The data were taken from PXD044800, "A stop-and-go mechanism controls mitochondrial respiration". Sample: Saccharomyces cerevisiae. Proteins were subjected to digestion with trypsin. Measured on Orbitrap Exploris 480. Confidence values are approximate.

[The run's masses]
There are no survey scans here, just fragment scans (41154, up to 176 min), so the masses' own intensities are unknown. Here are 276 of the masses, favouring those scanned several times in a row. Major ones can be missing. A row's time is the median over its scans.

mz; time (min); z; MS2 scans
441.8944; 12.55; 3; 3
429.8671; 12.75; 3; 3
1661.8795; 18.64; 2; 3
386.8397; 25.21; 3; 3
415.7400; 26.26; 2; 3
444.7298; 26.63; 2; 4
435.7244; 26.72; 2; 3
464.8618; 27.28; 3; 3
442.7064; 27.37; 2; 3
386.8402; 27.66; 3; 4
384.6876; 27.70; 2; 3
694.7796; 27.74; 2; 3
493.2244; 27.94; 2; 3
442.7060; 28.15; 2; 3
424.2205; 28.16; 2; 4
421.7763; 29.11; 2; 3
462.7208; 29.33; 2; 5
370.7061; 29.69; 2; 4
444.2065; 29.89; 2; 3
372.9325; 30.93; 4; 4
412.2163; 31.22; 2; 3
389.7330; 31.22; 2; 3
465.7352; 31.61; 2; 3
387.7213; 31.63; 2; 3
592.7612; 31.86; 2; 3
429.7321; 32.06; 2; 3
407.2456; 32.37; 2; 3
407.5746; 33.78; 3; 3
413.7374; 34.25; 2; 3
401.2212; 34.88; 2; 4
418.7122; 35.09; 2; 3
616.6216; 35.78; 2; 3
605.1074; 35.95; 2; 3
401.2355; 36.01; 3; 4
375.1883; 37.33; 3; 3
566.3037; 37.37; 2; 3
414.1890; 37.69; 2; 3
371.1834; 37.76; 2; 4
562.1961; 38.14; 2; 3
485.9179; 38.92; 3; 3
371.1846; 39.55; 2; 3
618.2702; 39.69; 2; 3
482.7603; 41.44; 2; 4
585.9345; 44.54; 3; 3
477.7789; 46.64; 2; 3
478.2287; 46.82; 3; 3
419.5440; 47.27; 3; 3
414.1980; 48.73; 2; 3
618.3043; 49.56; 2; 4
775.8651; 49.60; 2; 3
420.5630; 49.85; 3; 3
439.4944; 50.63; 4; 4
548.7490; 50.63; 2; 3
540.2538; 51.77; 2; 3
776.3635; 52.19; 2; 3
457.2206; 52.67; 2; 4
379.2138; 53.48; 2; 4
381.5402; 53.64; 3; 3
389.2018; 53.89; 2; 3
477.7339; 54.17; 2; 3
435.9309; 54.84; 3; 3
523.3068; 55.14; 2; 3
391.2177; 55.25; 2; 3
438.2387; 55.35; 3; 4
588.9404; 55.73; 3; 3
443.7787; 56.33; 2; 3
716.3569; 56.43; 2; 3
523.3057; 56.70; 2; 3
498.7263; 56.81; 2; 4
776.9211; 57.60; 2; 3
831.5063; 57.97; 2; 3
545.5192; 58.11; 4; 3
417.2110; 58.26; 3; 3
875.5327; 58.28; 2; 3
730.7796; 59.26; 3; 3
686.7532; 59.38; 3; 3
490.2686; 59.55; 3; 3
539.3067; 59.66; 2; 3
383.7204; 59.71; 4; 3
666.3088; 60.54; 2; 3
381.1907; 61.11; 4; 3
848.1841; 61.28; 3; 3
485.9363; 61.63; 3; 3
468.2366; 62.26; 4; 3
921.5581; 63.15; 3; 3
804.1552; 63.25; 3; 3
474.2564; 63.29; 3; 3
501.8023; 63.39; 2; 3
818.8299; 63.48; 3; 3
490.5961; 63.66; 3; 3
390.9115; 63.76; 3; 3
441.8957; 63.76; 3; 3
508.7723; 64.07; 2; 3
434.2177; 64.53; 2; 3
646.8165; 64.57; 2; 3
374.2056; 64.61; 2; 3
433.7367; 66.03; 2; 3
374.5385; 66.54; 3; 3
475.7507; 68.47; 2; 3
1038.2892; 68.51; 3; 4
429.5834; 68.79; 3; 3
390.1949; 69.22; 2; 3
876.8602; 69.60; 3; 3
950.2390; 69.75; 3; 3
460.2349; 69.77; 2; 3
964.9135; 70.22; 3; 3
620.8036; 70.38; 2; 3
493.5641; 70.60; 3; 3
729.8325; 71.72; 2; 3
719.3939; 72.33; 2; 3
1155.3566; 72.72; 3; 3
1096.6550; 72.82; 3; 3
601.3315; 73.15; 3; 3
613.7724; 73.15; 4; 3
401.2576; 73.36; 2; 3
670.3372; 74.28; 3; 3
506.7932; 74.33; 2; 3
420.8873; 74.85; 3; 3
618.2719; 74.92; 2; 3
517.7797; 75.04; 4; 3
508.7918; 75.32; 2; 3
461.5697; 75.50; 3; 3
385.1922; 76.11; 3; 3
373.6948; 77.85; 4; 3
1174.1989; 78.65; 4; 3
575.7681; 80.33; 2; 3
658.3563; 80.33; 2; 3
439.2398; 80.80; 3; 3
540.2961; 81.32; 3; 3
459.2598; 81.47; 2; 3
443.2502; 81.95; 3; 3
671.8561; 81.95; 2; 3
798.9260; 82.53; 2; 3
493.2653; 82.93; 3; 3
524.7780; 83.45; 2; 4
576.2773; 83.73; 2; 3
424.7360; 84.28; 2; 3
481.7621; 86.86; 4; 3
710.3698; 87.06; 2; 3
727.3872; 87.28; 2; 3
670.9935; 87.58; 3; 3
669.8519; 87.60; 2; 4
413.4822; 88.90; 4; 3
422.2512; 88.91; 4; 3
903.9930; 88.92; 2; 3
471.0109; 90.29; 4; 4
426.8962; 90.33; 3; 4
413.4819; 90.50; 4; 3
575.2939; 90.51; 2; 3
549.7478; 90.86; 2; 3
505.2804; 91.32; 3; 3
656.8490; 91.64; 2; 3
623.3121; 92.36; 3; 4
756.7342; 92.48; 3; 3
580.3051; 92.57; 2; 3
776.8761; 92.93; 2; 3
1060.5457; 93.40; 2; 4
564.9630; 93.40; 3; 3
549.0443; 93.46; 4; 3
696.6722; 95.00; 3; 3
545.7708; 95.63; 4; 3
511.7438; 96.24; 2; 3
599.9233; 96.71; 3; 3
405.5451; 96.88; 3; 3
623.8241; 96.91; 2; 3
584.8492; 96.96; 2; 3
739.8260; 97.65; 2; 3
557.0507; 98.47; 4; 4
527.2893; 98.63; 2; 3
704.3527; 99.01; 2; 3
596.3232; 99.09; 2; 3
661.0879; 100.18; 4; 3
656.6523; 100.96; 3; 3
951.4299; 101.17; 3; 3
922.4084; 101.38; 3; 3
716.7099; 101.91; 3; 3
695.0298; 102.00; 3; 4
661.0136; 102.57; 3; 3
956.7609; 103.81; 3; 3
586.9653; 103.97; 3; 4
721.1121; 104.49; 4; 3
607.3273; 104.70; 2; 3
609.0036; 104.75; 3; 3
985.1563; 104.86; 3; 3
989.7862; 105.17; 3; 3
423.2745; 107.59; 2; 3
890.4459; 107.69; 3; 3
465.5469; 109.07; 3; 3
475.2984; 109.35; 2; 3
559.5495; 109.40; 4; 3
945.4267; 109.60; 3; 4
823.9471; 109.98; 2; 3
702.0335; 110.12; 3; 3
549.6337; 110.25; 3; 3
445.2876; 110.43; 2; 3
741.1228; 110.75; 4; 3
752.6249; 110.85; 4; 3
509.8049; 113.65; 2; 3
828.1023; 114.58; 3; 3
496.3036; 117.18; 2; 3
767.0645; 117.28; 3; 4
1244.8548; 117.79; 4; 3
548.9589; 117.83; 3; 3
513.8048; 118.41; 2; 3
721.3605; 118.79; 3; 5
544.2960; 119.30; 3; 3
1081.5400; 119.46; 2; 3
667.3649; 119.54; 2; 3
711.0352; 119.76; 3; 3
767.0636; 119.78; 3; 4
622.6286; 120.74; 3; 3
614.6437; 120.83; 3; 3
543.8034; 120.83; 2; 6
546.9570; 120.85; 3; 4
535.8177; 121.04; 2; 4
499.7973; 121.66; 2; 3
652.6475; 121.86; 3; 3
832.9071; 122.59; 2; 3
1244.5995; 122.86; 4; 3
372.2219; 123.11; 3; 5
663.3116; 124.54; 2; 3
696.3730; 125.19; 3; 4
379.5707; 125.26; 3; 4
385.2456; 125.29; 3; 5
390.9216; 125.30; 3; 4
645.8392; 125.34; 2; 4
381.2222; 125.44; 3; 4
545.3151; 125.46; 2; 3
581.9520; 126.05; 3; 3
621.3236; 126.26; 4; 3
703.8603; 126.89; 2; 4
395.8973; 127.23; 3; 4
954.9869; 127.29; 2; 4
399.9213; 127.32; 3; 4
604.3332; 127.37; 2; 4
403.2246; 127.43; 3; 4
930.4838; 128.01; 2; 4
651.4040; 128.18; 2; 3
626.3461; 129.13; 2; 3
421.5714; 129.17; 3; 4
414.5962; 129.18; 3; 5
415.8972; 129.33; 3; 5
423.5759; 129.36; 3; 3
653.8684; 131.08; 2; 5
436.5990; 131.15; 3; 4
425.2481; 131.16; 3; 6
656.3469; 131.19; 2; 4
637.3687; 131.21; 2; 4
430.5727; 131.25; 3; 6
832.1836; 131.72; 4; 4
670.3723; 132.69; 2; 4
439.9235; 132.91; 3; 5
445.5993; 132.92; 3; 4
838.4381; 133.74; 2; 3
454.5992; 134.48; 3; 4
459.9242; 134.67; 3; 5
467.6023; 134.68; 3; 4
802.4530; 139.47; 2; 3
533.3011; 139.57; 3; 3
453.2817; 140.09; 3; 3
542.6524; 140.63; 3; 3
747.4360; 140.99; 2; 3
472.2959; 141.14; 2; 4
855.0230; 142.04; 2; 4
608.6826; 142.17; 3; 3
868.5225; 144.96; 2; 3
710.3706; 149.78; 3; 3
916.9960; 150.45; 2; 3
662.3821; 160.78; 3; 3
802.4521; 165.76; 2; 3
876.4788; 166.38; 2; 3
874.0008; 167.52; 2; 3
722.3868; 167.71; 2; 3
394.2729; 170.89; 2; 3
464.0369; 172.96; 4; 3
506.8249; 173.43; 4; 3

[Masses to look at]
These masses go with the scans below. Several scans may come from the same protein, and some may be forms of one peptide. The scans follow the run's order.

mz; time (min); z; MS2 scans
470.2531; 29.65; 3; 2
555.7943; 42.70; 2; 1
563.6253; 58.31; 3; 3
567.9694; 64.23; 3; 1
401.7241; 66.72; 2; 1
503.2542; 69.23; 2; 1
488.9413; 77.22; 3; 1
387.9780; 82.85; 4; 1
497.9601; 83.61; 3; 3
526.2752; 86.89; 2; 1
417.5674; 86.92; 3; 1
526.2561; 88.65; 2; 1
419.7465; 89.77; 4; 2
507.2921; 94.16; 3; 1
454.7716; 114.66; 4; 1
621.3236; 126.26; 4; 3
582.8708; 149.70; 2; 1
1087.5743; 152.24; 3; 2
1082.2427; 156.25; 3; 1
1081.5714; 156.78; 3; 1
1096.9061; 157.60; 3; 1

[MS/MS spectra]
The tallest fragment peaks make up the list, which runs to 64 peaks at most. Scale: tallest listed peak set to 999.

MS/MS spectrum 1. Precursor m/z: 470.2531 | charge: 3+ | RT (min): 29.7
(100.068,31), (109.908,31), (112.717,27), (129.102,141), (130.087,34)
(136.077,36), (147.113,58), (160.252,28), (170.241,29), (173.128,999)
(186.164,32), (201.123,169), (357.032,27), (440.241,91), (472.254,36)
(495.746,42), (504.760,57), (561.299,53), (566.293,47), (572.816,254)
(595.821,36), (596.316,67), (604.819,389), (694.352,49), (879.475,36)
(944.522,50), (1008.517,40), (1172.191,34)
Proposed peptide: SISLEK[+57.0215]QSGM[+15.9949]KK, probable
What each peak is: 173.128 is a2, 604.819 is y10++, 572.816 is y10-CH4SO++, 201.123 is b2, 129.102 is y1-H2O, 440.241 is y7++, 596.316 is y10-NH3++, 147.113 is y1, 504.760 is y8++, 561.299 is y9++, 944.522 is y8-CH4SO, 694.352 is y6, 566.293 is y5, 495.746 is y8-H2O++, 1008.517 is y8, 595.821 is y10-H2O++, 879.475 is y7, 130.087 is y1-NH3

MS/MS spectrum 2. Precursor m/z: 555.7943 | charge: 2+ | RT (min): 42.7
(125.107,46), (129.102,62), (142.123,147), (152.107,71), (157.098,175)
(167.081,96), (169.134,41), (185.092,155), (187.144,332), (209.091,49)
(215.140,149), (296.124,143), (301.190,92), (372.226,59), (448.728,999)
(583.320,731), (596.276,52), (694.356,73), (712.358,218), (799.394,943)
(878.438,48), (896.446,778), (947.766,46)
Proposed peptide: LTPSEPNAGPK, secure
What each peak is: 448.728 is y9++, 799.394 is y8, 896.446 is y9, 583.320 is y6, 187.144 is a2, 712.358 is y7, 157.098 is internal-PS-CO, 185.092 is internal-PS, 215.140 is b2, 167.081 is internal-PS-H2O, 301.190 is y3, 694.356 is y7-H2O, 129.102 is y1-H2O, 372.226 is y4, 878.438 is y9-H2O

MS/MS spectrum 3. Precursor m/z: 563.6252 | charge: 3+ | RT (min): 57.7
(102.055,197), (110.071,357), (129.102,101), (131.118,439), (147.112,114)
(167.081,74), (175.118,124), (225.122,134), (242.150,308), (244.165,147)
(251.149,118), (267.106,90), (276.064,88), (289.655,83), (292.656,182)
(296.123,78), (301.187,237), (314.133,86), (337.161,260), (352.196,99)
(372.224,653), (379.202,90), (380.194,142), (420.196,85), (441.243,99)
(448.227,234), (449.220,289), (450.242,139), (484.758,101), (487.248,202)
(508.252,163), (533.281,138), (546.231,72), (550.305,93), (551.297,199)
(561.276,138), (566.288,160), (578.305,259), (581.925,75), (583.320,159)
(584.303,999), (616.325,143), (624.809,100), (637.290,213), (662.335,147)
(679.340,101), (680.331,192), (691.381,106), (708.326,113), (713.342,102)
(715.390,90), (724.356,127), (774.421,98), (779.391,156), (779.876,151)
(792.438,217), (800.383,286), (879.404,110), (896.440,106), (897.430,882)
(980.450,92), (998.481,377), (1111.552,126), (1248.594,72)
Proposed peptide: LQAQHLTPSEPN[+0.9840]AGPK, secure
What each peak is: 584.303 is y6, 897.430 is y9, 372.224 is y4, 998.481 is y10, 110.071 is immonium H, 242.150 is b2, 449.220 is y9++, 800.383 is y8, 337.161 is internal-AQH, 578.305 is b5, 301.187 is y3, 792.438 is b7, 487.248 is y5, 102.055 is immonium E, 680.331 is y13-NH3++, 292.656 is y6++, 779.391 is y15-H2O++, 779.876 is y15-NH3++, 244.165 is y2, 450.242 is internal-AQHL, 561.276 is b5-NH3, 225.122 is b2-NH3, 724.356 is y14++, 1111.552 is y11, 251.149 is internal-HL, 147.112 is y1, 879.404 is y9-H2O, 691.381 is b6, 713.342 is y7, 129.102 is y1-H2O, 624.809 is y12++, 441.243 is b4, 352.196 is internal-HLT, 774.421 is b7-H2O, 550.305 is a5, 980.450 is y10-H2O, 314.133 is internal-PSE, 289.655 is b5++, 296.123 is internal-PSE-H2O

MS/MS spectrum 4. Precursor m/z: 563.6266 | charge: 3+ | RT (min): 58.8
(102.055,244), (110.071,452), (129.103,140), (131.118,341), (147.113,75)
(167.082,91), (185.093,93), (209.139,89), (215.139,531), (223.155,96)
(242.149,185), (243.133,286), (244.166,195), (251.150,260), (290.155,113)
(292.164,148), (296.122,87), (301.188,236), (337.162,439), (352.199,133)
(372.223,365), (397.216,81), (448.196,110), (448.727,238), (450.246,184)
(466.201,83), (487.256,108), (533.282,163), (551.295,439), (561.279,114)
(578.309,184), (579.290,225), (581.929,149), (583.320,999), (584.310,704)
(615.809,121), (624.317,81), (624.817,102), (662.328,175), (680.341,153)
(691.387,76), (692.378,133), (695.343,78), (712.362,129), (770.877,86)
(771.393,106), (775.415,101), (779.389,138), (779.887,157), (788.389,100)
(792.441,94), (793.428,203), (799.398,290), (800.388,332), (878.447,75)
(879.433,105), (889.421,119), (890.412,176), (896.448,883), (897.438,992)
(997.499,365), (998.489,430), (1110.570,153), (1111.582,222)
The same precursor as scan 3. A modification may sit on another residue here, which would move the fragments between the two sites. Recurring here: scan 3's y1, y2, y3 and y4.
Proposed peptide: LQ[+0.9840]AQHLTPSEPNAGPK, favoured; alternatively LQAQ[+0.9840]HLTPSEPNAGPK, outside chance
The peaks do not settle the modification site.
What each peak is for the first candidate: 583.320 is y6, 896.448 is y9, 215.139 is a2, 110.071 is immonium H, 551.295 is a5, 337.162 is internal-AQH, 372.223 is y4, 997.499 is y10, 799.398 is y8, 243.133 is b2, 251.150 is internal-HL, 102.055 is immonium E, 448.727 is y9++, 301.188 is y3, 579.290 is b5, 793.428 is b7, 244.166 is y2, 450.246 is internal-AQHL, 779.887 is y15-NH3++, 1110.570 is y11, 292.164 is y6++, 129.103 is y1-H2O, 779.389 is y15-H2O++, 692.378 is b6, 352.199 is internal-HLT, 712.362 is y7, 615.809 is y12-NH3++, 561.279 is b5-H2O, 879.433 is y9-NH3, 624.817 is y12++ 13C, 775.415 is b7-H2O, 788.389 is y15++, 223.155 is internal-HL-CO, 185.093 is internal-PS, 167.082 is internal-PS-H2O, 466.201 is internal-Q[+0.9840]AQH, 624.317 is y12++, 397.216 is b7++, 695.343 is y7-NH3, 878.447 is y9-H2O, 147.113 is y1

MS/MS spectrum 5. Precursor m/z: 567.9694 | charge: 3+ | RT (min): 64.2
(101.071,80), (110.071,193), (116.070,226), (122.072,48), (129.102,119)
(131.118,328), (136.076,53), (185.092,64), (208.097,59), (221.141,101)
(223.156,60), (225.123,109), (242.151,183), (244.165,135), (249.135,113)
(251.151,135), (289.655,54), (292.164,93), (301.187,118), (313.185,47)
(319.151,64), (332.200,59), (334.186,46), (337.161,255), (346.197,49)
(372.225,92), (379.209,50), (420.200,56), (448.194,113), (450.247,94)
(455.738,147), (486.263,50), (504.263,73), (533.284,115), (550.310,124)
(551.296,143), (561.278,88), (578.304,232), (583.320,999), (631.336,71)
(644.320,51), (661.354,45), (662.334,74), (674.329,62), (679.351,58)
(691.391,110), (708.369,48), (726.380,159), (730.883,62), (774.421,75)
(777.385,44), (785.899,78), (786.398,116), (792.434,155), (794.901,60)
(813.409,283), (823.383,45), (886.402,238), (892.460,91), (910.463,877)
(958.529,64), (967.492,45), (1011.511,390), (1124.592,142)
Relative to scan 3, this peptide measures about 13.03 Da heavier. Recurring here: that scan's b2, b5, b5++, b6, b7, y2, y3 and y4. Shifted by that mass, divided by the ion's charge: scan 3's y7 to 726.380, y8 to 813.409, y9 to 910.463, y9++ to 455.738, y10 to 1011.511.
Proposed peptide: LQAQHLTPSE[+14.0157]PNAGPK, probable
What each peak is: 583.320 is y6, 910.463 is y9, 1011.511 is y10, 813.409 is y8, 337.161 is internal-AQH, 578.304 is b5, 110.071 is immonium H, 242.151 is b2, 726.380 is y7, 792.434 is b7, 455.738 is y9++, 551.296 is b10-H2O++, 1124.592 is y11, 244.165 is y2, 251.151 is internal-HL, 550.310 is a5, 129.102 is y1-H2O, 301.187 is y3, 786.398 is y15-NH3++, 691.391 is b6, 225.123 is b2-NH3, 450.247 is internal-AQHL, 292.164 is y6++, 372.225 is y4, 892.460 is y9-H2O, 561.278 is b5-NH3, 101.071 is immonium Q, 785.899 is y15-H2O++, 774.421 is b7-H2O, 631.336 is y12++, 185.092 is internal-PS, 958.529 is b9-H2O, 730.883 is y14++, 794.901 is y15++, 223.156 is internal-HL-CO, 289.655 is b5++, 379.209 is internal-QHL, 486.263 is y5, 346.197 is b6++, 708.369 is y7-H2O, 313.185 is b3

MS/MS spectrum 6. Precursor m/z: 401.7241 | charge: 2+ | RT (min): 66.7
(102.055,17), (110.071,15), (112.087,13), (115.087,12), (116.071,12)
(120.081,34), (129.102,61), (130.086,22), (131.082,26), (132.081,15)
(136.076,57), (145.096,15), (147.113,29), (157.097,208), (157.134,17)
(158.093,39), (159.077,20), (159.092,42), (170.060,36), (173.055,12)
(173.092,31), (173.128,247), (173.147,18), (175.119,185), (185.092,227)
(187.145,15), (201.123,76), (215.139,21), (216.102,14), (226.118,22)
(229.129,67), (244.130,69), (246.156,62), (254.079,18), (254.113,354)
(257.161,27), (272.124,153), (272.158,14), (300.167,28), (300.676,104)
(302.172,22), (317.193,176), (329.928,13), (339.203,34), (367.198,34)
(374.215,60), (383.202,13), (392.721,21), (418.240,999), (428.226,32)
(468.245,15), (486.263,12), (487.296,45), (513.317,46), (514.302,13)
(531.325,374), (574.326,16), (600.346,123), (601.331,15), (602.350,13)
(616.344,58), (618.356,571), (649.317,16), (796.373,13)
Proposed peptide: [+27.9949]-GVSLTAAR, probable
What each peak is: 418.240 is y4, 618.356 is y6, 531.325 is y5, 254.113 is b3-H2O, 173.128 is internal-SL-CO, 185.092 is b2, 157.097 is a2, 175.119 is y1, 317.193 is y3, 272.124 is b3, 600.346 is y6-H2O, 300.676 is y6-H2O++, 201.123 is internal-SL, 244.130 is a3, 229.129 is y2-NH3, 246.156 is y2, 513.317 is y5-H2O, 158.093 is y1-NH3, 367.198 is b4-H2O, 173.092 is internal-TA, 300.167 is y3-NH3, 257.161 is y5-H2O++, 302.172 is internal-SLT, 215.139 is internal-LT, 392.721 is prec-H2O++, 601.331 is y6-NH3, 187.145 is internal-LT-CO, 468.245 is b5-H2O, 145.096 is internal-TA-CO, 514.302 is y5-NH3, 112.087 is immonium R-NH3

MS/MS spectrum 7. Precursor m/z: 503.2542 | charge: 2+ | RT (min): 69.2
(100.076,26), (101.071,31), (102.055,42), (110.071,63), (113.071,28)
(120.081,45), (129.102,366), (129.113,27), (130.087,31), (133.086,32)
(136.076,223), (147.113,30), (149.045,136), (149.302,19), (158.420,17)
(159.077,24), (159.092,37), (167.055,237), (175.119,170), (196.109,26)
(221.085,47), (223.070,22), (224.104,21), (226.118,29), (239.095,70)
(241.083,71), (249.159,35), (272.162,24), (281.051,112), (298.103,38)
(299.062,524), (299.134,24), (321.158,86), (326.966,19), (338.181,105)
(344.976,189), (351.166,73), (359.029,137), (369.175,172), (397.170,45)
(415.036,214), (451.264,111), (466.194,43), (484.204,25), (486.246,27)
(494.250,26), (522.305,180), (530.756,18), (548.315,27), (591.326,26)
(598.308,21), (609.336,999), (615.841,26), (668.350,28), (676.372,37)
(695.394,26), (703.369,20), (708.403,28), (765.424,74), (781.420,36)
Proposed peptide: [-18.0106]-EEGVSALYR, favoured
What each peak is: 609.336 is y5, 136.076 is immonium Y, 522.305 is y4, 369.175 is a4, 175.119 is y1, 451.264 is y3, 338.181 is y2, 321.158 is y2-NH3, 765.424 is y7, 241.083 is b2, 397.170 is b4, 466.194 is b5-H2O, 102.055 is immonium E, 298.103 is b3, 708.403 is y6, 129.113 is immonium R, 591.326 is y5-H2O, 494.250 is prec-H2O++, 484.204 is b5, 272.162 is internal-SAL, 159.077 is internal-SA, 223.070 is b2-H2O

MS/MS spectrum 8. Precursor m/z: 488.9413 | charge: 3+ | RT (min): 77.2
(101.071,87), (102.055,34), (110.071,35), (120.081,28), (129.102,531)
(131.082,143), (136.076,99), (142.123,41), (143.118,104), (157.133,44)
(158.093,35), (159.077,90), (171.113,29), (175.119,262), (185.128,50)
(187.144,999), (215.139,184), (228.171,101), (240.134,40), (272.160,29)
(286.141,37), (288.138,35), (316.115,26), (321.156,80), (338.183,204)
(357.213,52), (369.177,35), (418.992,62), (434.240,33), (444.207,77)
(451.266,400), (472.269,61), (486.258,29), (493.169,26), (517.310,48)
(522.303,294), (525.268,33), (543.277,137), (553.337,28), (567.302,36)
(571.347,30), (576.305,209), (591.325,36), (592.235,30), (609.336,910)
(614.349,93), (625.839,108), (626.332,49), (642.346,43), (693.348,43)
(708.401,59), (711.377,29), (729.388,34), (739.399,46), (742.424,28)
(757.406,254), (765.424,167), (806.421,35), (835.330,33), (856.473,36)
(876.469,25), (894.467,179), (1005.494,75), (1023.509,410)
Proposed peptide: TIVKEEGVSALYR, secure
What each peak is: 187.144 is a2, 609.336 is y5, 1023.509 is y9, 451.266 is y3, 522.303 is y4, 175.119 is y1, 757.406 is b7, 576.305 is y10++, 338.183 is y2, 215.139 is b2, 894.467 is y8, 765.424 is y7, 131.082 is internal-SA-CO, 625.839 is y11++, 228.171 is internal-VK, 136.076 is immonium Y, 159.077 is internal-SA, 321.156 is y2-NH3, 444.207 is internal-KEEG, 1005.494 is y9-H2O, 708.401 is y6, 357.213 is internal-VKE, 185.128 is internal-AL, 739.399 is b7-H2O, 157.133 is internal-AL-CO, 286.141 is internal-EGV, 591.325 is y5-H2O, 856.473 is b8, 567.302 is y10-H2O++, 158.093 is y1-NH3, 102.055 is immonium E, 434.240 is y3-NH3, 571.347 is b5, 486.258 is internal-VKEE, 272.160 is internal-SAL, 553.337 is b5-H2O, 316.115 is internal-EEG

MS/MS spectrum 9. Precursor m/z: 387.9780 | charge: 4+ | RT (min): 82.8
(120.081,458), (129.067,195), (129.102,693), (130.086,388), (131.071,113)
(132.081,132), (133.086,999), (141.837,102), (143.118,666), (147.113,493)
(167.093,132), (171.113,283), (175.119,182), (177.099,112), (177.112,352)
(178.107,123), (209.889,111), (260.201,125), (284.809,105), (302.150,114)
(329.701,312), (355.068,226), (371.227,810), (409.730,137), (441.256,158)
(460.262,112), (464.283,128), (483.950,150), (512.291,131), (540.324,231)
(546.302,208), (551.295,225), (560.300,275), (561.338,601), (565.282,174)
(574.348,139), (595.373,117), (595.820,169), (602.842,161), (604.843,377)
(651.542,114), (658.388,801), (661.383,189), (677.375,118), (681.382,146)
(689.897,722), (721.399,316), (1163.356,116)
Proposed peptide: VAGIEHVK[+57.0215]PPGFIK, uncertain; alternatively VAGIEH[+57.0215]VKPPGFIK, outside chance
The peaks do not settle the modification site.
What each peak is for the first candidate: 658.388 is y6, 689.897 is y12++, 129.102 is y1-H2O, 143.118 is a2, 561.338 is y5, 147.113 is y1, 120.081 is immonium F, 130.086 is y1-NH3, 604.843 is y10++, 329.701 is y6++, 171.113 is b2, 540.324 is y9++, 551.295 is internal-EHVK[+57.0215], 129.067 is internal-AG, 661.383 is y11++, 441.256 is y11+++, 483.950 is y13+++, 681.382 is y12-NH3++, 464.283 is y4, 260.201 is y2, 302.150 is internal-PGF, 460.262 is y12+++

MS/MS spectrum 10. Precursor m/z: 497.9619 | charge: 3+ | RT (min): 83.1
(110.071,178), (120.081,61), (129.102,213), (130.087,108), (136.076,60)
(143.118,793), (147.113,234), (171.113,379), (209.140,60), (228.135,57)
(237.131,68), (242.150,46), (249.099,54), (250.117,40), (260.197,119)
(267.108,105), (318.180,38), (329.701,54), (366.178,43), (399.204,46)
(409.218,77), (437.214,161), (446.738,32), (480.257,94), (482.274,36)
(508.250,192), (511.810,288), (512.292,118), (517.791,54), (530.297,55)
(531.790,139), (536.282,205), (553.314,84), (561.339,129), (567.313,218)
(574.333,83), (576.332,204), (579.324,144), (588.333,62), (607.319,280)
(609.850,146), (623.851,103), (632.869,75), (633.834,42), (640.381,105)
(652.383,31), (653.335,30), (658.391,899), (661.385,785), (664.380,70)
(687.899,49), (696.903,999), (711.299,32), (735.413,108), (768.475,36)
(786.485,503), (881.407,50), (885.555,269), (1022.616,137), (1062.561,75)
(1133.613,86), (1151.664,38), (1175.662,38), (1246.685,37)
Proposed peptide: VAGIEHVKPPGFIK, secure
What each peak is: 696.903 is y13++, 658.391 is y6, 143.118 is a2, 661.385 is y12++, 786.485 is y7, 171.113 is b2, 511.810 is y9++, 607.319 is b6, 885.555 is y8, 147.113 is y1, 129.102 is y1-H2O, 576.332 is y10++, 110.071 is immonium H, 437.214 is internal-GIEH, 579.324 is a6, 1022.616 is y9, 561.339 is y5, 260.197 is y2, 130.087 is y1-NH3, 267.108 is internal-EH, 632.869 is y11++, 664.380 is b13-H2O++, 120.081 is immonium F, 228.135 is b3, 329.701 is y6++, 249.099 is internal-EH-H2O, 687.899 is y13-H2O++, 242.150 is internal-AGI, 399.204 is internal-PPGF, 366.178 is internal-EHV, 1151.664 is y10, 318.180 is internal-GFI, 652.383 is y12-H2O++

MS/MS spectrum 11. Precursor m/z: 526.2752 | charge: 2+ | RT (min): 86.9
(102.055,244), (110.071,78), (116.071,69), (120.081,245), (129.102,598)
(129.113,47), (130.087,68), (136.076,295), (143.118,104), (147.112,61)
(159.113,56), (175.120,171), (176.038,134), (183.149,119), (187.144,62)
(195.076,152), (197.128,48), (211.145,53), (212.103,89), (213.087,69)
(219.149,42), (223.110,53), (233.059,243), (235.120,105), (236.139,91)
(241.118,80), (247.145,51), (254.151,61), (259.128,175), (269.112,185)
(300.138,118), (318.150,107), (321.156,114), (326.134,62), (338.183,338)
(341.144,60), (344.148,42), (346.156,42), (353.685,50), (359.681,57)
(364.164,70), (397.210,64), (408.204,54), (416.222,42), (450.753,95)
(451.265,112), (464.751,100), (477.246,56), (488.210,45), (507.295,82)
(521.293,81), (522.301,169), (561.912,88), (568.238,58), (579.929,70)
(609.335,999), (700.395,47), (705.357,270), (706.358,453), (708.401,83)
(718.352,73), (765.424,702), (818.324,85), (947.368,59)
Relative to scan 8, the neutral mass is about 413.27 Da lighter. The peaks in common include scan 8's y1, y2, y3, y4, y5, y6 and y7. Shifted by that mass: that scan's b7 to 344.148 (b3 here).
Proposed peptide: E[+14.0157]E[+14.0157]GVSALYR, probable
What each peak is: 609.335 is y5, 765.424 is y7, 338.183 is y2, 136.076 is immonium Y, 269.112 is b2-H2O, 259.128 is a2, 175.120 is y1, 522.301 is y4, 321.156 is y2-NH3, 451.265 is y3, 708.401 is y6, 116.071 is a1, 326.134 is b3-H2O, 129.113 is immonium R, 344.148 is b3

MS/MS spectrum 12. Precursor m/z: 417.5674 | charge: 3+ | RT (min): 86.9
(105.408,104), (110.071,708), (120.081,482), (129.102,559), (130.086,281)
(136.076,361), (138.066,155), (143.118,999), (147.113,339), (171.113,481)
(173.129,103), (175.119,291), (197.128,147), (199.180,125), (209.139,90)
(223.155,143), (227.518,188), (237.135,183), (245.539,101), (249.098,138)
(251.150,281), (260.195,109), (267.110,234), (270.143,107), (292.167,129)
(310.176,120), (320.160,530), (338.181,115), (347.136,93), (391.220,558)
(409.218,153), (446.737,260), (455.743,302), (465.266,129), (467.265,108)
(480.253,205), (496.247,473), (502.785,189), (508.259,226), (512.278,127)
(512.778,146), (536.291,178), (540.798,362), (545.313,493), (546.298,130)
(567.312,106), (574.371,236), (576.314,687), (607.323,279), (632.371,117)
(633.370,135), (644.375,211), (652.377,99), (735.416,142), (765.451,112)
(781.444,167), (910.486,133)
Against scan 10, the neutral mass is about 241.18 Da lighter. The peaks in common include scan 10's b2 and b6. Moved by the same mass, divided by the ion's charge: that scan's y5 to 320.160 (y3 here), y7 to 545.313 (y5 here), y8 to 644.375 (y6 here), y9 to 781.444 (y7 here), y9++ to 391.220 (y7++ here).
Proposed peptide: VAGIEHVKPPGF, secure
What each peak is: 143.118 is a2, 110.071 is immonium H, 576.314 is y11++, 391.220 is y7++, 320.160 is y3, 545.313 is y5, 120.081 is immonium F, 171.113 is b2, 540.798 is y10++, 455.743 is y8++, 607.323 is b6, 446.737 is y8-H2O++, 267.110 is internal-EH, 644.375 is y6, 237.135 is internal-HV, 781.444 is y7, 512.778 is y9++ 13C, 249.098 is internal-EH-H2O, 910.486 is y8, 512.278 is y9++, 567.312 is y11-H2O++, 209.139 is internal-HV-CO

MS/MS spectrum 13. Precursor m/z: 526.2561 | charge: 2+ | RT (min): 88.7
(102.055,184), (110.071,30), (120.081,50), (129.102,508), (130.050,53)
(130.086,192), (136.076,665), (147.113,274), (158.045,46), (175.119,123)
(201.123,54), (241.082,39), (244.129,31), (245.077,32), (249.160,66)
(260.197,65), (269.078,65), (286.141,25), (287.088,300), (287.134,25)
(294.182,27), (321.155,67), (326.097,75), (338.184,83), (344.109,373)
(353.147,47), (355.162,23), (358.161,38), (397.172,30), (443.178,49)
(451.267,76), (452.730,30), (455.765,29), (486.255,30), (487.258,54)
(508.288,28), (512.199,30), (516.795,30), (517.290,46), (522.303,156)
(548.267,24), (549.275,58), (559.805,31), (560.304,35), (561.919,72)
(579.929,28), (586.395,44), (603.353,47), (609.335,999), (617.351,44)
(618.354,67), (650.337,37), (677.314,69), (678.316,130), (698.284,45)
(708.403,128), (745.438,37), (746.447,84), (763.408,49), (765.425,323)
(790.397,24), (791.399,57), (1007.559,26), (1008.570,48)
The same precursor as scan 11, but 2 min later. A modification may sit on another residue here, which would move the fragments between the two sites. Recurring here: that scan's y1, y2, y3, y4, y5, y6 and y7.
Proposed peptide: [+27.9949]-EEGVSALYR, probable
What each peak is: 609.335 is y5, 136.076 is immonium Y, 344.109 is b3, 765.425 is y7, 287.088 is b2, 102.055 is immonium E, 522.303 is y4, 708.403 is y6, 175.119 is y1, 338.184 is y2, 451.267 is y3, 326.097 is b3-H2O, 321.155 is y2-NH3, 269.078 is b2-H2O, 130.050 is a1, 443.178 is b4, 158.045 is b1, 244.129 is internal-GVS, 512.199 is b5-H2O, 286.141 is internal-EGV

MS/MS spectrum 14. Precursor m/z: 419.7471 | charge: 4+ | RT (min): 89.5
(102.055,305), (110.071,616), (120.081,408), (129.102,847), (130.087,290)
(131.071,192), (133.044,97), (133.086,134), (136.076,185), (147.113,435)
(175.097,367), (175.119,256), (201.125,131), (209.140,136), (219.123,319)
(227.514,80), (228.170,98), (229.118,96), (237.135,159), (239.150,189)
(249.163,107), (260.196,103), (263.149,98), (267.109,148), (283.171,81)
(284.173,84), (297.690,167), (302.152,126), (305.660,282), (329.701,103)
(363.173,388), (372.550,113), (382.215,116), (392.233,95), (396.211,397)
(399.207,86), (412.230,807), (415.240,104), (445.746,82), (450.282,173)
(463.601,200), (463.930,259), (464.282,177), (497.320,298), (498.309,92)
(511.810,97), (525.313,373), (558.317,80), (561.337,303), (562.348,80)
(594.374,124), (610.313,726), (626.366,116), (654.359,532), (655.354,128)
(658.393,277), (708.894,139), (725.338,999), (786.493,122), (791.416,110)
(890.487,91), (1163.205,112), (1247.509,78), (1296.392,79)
Compared with scan 10, the neutral mass is about 184.10 Da heavier. The peaks in common include scan 10's y1, y2, y5, y6, y6++, y7 and y9++. Moved by the same mass: scan 10's b3 to 412.230 (b4 here), b6 to 791.416 (b7 here).
Proposed peptide: [+27.9949]-RVAGIEHVKPPGFIK, favoured
What each peak is: 129.102 is y1-H2O, 412.230 is b4, 110.071 is immonium H, 654.359 is b6, 147.113 is y1, 120.081 is immonium F, 396.211 is b7++, 525.313 is b5, 102.055 is immonium E, 561.337 is y5, 497.320 is a5, 130.087 is y1-NH3, 658.393 is y6, 464.282 is y4, 237.135 is internal-HV, 267.109 is internal-EH, 708.894 is b13++, 209.140 is internal-HV-CO, 302.152 is internal-PGF, 786.493 is y7, 626.366 is a6, 372.550 is b10+++, 791.416 is b7, 415.240 is prec-H2O++++, 260.196 is y2, 329.701 is y6++, 228.170 is internal-VK, 511.810 is y9++, 890.487 is b8, 284.173 is b2, 445.746 is b8++, 558.317 is b10++

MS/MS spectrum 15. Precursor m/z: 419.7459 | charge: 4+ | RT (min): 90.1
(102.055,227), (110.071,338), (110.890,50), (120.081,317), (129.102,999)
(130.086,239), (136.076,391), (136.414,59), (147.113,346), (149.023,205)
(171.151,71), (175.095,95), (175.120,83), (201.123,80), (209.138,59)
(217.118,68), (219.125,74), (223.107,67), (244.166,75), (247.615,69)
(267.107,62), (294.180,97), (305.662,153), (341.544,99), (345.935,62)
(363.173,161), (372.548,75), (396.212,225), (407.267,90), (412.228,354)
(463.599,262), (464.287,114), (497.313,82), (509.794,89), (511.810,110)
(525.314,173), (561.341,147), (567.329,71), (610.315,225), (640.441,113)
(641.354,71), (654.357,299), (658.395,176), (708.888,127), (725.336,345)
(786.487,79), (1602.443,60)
Compared with scan 10, the neutral mass is about 184.09 Da heavier. Recurring here: scan 10's y1, y5, y6, y7 and y9++. Shifted by that mass: that scan's b3 to 412.228 (b4 here).
Proposed peptide: [+27.9949]-RVAGIEHVKPPGFIK, favoured
What each peak is: 129.102 is y1-H2O, 412.228 is b4, 147.113 is y1, 110.071 is immonium H, 120.081 is immonium F, 654.357 is b6, 130.086 is y1-NH3, 102.055 is immonium E, 396.212 is b7++, 658.395 is y6, 525.314 is b5, 561.341 is y5, 708.888 is b13++, 464.287 is y4, 511.810 is y9++, 341.544 is y9+++, 407.267 is y3, 509.794 is b9++, 786.487 is y7, 372.548 is b10+++, 567.329 is y10-H2O++, 267.107 is internal-EH

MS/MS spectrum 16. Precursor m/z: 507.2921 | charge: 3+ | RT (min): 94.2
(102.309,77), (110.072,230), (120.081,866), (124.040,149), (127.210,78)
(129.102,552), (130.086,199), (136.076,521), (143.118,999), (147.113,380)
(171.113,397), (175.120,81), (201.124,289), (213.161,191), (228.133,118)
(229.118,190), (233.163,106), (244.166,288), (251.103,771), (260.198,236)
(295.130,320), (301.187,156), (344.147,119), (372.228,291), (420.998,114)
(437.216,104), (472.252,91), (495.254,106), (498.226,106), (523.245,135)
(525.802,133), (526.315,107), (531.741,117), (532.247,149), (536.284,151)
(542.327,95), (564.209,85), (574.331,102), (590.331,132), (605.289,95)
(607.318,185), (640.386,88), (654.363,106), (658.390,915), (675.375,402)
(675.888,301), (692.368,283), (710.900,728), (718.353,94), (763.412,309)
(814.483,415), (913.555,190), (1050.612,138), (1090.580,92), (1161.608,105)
Against scan 10, this peptide measures about 27.99 Da heavier. Recurring here: scan 10's b2, b3, b6, y1, y2 and y6. Shifted by that mass, divided by the ion's charge: that scan's y7 to 814.483, y8 to 913.555, y9 to 1050.612, y9++ to 525.802, y10++ to 590.331.
Proposed peptide: VAGIEHVK[+27.9949]PPGFIK, probable
What each peak is: 143.118 is a2, 658.390 is y6, 120.081 is immonium F, 710.900 is y13++, 129.102 is y1-H2O, 814.483 is y7, 675.375 is y12++, 171.113 is b2, 147.113 is y1, 260.198 is y2, 110.072 is immonium H, 130.086 is y1-NH3, 913.555 is y8, 607.318 is b6, 1050.612 is y9, 525.802 is y9++, 590.331 is y10++, 228.133 is b3, 437.216 is internal-GIEH

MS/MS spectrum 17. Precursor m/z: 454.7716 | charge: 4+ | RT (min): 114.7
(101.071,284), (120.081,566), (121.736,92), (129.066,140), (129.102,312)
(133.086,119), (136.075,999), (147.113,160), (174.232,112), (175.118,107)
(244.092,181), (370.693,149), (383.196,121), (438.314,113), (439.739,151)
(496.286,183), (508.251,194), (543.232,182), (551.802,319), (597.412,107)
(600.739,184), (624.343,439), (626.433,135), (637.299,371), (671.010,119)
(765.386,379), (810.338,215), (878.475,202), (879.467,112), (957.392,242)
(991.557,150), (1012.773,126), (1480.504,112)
Proposed peptide: KIITIGAQLLKEEGFR, secure
What each peak is: 120.081 is immonium F, 624.343 is y11++, 765.386 is y6, 637.299 is y5, 551.802 is y9-NH3++, 101.071 is immonium Q, 878.475 is y7, 508.251 is y4, 496.286 is y8++, 439.739 is y7++, 991.557 is y8, 129.066 is internal-GA, 626.433 is b6, 383.196 is y6++, 438.314 is b4-H2O, 175.118 is y1

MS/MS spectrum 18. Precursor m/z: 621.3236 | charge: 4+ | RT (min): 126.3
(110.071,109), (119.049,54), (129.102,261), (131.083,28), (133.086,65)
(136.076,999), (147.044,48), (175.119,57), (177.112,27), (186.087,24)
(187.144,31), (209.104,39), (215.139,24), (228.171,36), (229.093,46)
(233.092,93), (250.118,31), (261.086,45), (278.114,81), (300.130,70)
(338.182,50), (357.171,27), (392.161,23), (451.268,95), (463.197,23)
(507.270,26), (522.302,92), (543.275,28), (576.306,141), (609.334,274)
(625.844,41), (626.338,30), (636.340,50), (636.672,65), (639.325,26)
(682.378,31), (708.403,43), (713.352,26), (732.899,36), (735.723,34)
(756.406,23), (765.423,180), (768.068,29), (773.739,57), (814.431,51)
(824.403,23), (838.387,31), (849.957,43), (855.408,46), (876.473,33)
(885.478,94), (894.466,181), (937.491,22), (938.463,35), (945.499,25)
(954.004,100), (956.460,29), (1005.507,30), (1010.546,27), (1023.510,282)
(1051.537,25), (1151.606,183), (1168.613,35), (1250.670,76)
Against scan 8, this peptide measures about 1017.46 Da heavier. Shared peaks include that scan's y4, y5, y6, y7, y8, y9, y10++ and y11++.
Proposed peptide: YNNAIHAAYTIVKEEGVSALYR, secure
What each peak is: 136.076 is immonium Y, 1023.510 is y9, 609.334 is y5, 1151.606 is y10, 894.466 is y8, 765.423 is y7, 576.306 is y10++, 110.071 is immonium H, 954.004 is y17++, 451.268 is y3, 885.478 is y16++, 522.302 is y4, 278.114 is b2, 1250.670 is y11, 300.130 is internal-NNA, 636.672 is y17+++ 13C, 773.739 is y21+++, 175.119 is y1, 814.431 is y14++, 338.182 is y2, 636.340 is y17+++, 229.093 is internal-NN, 855.408 is b8, 261.086 is b2-NH3, 708.403 is y6, 849.957 is y15++, 625.844 is y11++, 209.104 is internal-HA, 228.171 is internal-VK, 732.899 is y13++, 735.723 is y20+++, 838.387 is b8-NH3, 187.144 is internal-TI-CO, 250.118 is a2, 682.378 is y12++, 1005.507 is y9-H2O, 357.171 is b6++, 1010.546 is y18++, 945.499 is y17-NH3++, 215.139 is internal-TI, 186.087 is internal-NA, 463.197 is b4, 392.161 is b3

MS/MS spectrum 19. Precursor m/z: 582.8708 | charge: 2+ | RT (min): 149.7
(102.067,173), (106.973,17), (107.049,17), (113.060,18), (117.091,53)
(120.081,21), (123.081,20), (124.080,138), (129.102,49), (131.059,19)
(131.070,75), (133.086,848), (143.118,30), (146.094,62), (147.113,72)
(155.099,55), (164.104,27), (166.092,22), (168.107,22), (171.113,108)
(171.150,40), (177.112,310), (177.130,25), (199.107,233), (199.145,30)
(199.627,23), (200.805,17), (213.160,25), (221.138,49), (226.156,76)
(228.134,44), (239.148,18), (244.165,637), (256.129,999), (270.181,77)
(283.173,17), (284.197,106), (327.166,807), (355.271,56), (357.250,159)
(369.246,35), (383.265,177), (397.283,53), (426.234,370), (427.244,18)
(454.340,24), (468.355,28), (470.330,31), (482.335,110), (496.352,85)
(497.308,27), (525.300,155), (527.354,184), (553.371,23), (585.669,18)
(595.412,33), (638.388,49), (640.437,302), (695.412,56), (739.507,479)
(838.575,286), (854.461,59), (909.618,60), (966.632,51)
Proposed peptide: [+27.9949]-GLGAVVIGIIPK, probable
What each peak is: 256.129 is b3, 327.166 is b4, 244.165 is y2, 739.507 is y7, 426.234 is b5, 640.437 is y6, 838.575 is y8, 199.107 is b2, 527.354 is y5, 383.265 is internal-AVVI, 357.250 is y3, 525.300 is b6, 171.113 is a2, 284.197 is internal-IGI, 270.181 is internal-AVV, 226.156 is y2-H2O, 147.113 is y1, 909.618 is y9, 695.412 is b8, 397.283 is internal-IGII, 966.632 is y10, 638.388 is b7, 129.102 is y1-H2O, 228.134 is a3, 171.150 is internal-VV-CO, 369.246 is internal-VVIG, 470.330 is y4, 199.145 is internal-VV, 497.308 is a6, 213.160 is internal-VI

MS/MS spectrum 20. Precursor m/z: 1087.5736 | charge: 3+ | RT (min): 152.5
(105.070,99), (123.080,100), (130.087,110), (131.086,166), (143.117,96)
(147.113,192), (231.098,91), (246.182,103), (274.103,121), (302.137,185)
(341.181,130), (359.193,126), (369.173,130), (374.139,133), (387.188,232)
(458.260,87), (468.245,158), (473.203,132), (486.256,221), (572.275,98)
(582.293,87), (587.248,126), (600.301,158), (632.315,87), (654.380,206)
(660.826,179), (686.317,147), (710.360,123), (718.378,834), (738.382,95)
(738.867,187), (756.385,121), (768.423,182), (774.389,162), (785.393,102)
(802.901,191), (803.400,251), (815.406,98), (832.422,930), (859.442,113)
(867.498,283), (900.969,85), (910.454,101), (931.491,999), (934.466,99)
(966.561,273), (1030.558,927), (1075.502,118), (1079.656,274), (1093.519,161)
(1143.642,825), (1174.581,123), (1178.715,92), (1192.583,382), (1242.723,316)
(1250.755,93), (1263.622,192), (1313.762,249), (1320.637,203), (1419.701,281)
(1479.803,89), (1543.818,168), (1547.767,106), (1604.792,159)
Proposed peptide: ESGIVSTGNTFVAGVGAGITEAVLVVNPM[+15.9949]EVVK, secure
What each peak is: 931.491 is y8, 832.422 is y7, 1030.558 is y9, 718.378 is y6, 1143.642 is y10, 1192.583 is b12, 1242.723 is y11, 867.498 is y8-CH4SO, 1419.701 is b15, 966.561 is y9-CH4SO, 1313.762 is y12, 387.188 is b4, 486.256 is b5, 654.380 is y6-CH4SO, 1320.637 is b14, 147.113 is y1, 1263.622 is b13, 302.137 is internal-TEA, 768.423 is y7-CH4SO, 1093.519 is b11, 1604.792 is b18, 468.245 is b5-H2O, 374.139 is internal-PM[+15.9949]E, 473.203 is internal-PM[+15.9949]EV, 369.173 is b4-H2O, 359.193 is a4, 1174.581 is b12-H2O, 274.103 is b3, 1075.502 is b11-H2O, 130.087 is y1-NH3, 1547.767 is b17, 246.182 is y2, 572.275 is internal-PM[+15.9949]EVV, 1178.715 is y11-CH4SO, 231.098 is internal-TE, 458.260 is a5

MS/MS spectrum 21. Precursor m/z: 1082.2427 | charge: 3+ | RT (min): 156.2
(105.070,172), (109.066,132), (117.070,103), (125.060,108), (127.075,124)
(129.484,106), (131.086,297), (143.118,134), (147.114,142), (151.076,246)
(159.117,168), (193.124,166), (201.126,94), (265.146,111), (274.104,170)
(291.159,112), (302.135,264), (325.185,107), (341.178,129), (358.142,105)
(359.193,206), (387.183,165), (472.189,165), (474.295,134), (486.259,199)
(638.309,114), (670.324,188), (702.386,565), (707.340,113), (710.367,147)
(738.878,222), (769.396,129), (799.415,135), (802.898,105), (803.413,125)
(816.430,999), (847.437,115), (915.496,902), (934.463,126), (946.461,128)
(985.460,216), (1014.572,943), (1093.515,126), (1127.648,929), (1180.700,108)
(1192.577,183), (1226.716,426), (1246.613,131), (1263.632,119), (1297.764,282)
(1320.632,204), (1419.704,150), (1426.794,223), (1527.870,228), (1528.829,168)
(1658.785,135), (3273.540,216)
Against scan 20, this peptide measures about 15.99 Da lighter. Recurring here: that scan's b4, b5, b11, b12, b13, b14, b15 and y1. Moved by the same mass: that scan's y6 to 702.386, y7 to 816.430, y8 to 915.496, y9 to 1014.572, y10 to 1127.648.
Proposed peptide: ESGIVSTGNTFVAGVGAGITEAVLVVNPMEVVK, probable
What each peak is: 816.430 is y7, 1014.572 is y9, 1127.648 is y10, 915.496 is y8, 702.386 is y6, 1226.716 is y11, 1297.764 is y12, 302.135 is internal-TEA, 1527.870 is y14, 1426.794 is y13, 359.193 is a4, 1320.632 is b14, 486.259 is b5, 1192.577 is b12, 274.104 is b3, 472.189 is internal-NPME, 387.183 is b4, 1419.704 is b15, 147.114 is y1, 799.415 is y7-NH3, 474.295 is y4, 1246.613 is b13-NH3, 946.461 is b10, 1093.515 is b11, 1263.632 is b13, 358.142 is internal-PME

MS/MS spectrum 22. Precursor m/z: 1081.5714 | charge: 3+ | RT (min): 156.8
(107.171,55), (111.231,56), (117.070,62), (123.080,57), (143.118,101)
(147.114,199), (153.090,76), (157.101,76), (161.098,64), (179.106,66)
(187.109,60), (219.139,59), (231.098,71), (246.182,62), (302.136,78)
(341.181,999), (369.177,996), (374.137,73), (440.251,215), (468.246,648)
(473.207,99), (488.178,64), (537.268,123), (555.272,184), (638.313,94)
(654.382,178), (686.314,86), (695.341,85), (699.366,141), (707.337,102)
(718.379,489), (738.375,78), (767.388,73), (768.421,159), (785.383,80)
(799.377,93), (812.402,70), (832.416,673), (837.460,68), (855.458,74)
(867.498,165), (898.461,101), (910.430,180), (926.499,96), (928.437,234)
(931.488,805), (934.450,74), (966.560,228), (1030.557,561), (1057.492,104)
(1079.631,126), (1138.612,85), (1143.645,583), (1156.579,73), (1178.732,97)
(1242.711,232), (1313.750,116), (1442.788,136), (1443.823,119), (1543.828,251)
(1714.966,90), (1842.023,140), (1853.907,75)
Compared with scan 20, the neutral mass is about 18.01 Da lighter. Recurring here: scan 20's y2, y6, y7, y8, y9, y10, y11 and y12. Shifted by that mass: that scan's b4 to 369.177, b5 to 468.246.
Proposed peptide: [-18.0106]-ESGIVSTGNTFVAGVGAGITEAVLVVNPM[+15.9949]EVVK, favoured
What each peak is: 341.181 is a4, 369.177 is b4, 931.488 is y8, 832.416 is y7, 468.246 is b5, 1143.645 is y10, 1030.557 is y9, 718.379 is y6, 1543.828 is y14, 928.437 is b10, 1242.711 is y11, 966.560 is y9-CH4SO, 440.251 is a5, 147.114 is y1, 555.272 is b6, 910.430 is b10-H2O, 654.382 is y6-CH4SO, 867.498 is y8-CH4SO, 768.421 is y7-CH4SO, 1842.023 is y18, 1442.788 is y13, 537.268 is b6-H2O, 1313.750 is y12, 1057.492 is b11-H2O, 473.207 is internal-PM[+15.9949]EV, 638.313 is b7-H2O, 695.341 is b8-H2O, 302.136 is internal-TEA, 374.137 is internal-PM[+15.9949]E, 1156.579 is b12-H2O, 231.098 is internal-TE, 488.178 is internal-NPM[+15.9949]E, 246.182 is y2, 187.109 is internal-VS

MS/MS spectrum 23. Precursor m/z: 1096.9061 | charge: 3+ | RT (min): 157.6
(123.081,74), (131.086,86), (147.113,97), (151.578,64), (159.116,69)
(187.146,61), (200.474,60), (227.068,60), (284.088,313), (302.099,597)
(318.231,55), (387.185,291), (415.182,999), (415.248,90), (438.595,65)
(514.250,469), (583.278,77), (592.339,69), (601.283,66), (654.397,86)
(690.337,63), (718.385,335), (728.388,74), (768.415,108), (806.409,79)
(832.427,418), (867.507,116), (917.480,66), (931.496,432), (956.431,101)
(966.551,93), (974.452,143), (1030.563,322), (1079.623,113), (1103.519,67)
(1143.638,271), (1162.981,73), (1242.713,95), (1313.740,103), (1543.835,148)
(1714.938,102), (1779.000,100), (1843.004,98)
Proposed peptide: [+27.9949]-ESGIVSTGNTFVAGVGAGITEAVLVVNPM[+15.9949]EVVK, uncertain
What each peak is: 415.182 is b4, 302.099 is b3, 514.250 is b5, 931.496 is y8, 832.427 is y7, 718.385 is y6, 1030.563 is y9, 284.088 is b3-H2O, 387.185 is a4, 1143.638 is y10, 1543.835 is y14, 974.452 is b10, 1313.740 is y12, 956.431 is b10-H2O, 147.113 is y1, 1242.713 is y11, 583.278 is b6-H2O, 1103.519 is b11-H2O, 601.283 is b6, 227.068 is b2-H2O

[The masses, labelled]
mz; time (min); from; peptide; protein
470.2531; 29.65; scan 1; SISLEK[+57.0215]QSGM[+15.9949]KK; SFC1
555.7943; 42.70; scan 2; LTPSEPNAGPK; SFC1
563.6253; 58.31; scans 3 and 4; LQAQHLTPSEPN[+0.9840]AGPK; SFC1
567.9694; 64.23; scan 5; LQAQHLTPSE[+14.0157]PNAGPK; SFC1
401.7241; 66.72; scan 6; [+27.9949]-GVSLTAAR; SFC1
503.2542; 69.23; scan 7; [-18.0106]-EEGVSALYR (uncertain); SFC1, if the peptide is right
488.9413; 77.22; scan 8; TIVKEEGVSALYR; SFC1
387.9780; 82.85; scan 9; VAGIEHVK[+57.0215]PPGFIK (only a guess); SFC1, if the peptide is right
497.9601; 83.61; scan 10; VAGIEHVKPPGFIK; SFC1
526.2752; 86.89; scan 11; E[+14.0157]E[+14.0157]GVSALYR; SFC1
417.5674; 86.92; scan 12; VAGIEHVKPPGF; SFC1
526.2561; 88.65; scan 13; [+27.9949]-EEGVSALYR; SFC1
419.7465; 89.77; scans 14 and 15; [+27.9949]-RVAGIEHVKPPGFIK (uncertain); SFC1, if the peptide is right
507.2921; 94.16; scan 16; VAGIEHVK[+27.9949]PPGFIK; SFC1
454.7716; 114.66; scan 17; KIITIGAQLLKEEGFR; SFC1
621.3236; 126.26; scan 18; YNNAIHAAYTIVKEEGVSALYR; SFC1
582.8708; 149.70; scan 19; [+27.9949]-GLGAVVIGIIPK; SFC1
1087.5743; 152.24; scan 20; ESGIVSTGNTFVAGVGAGITEAVLVVNPM[+15.9949]EVVK; SFC1
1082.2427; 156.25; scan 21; ESGIVSTGNTFVAGVGAGITEAVLVVNPMEVVK; SFC1
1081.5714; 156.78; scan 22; [-18.0106]-ESGIVSTGNTFVAGVGAGITEAVLVVNPM[+15.9949]EVVK (uncertain); SFC1, if the peptide is right
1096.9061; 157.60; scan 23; [+27.9949]-ESGIVSTGNTFVAGVGAGITEAVLVVNPM[+15.9949]EVVK (only a guess); SFC1, if the peptide is right

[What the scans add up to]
- Scans 1, 2, 3, 4, 5, 6, 8, 10, 11, 12, 13, 16, 17, 18, 19, 20 and 21: 12 peptides of Succinate/fumarate mitochondrial transporter (SFC1, P33303). These scans cover residues 44-57, 74-85, 104-136, 139-184 and 247-273 of its 322 residues. Scans 7, 9, 14, 15, 22 and 23 may belong here too.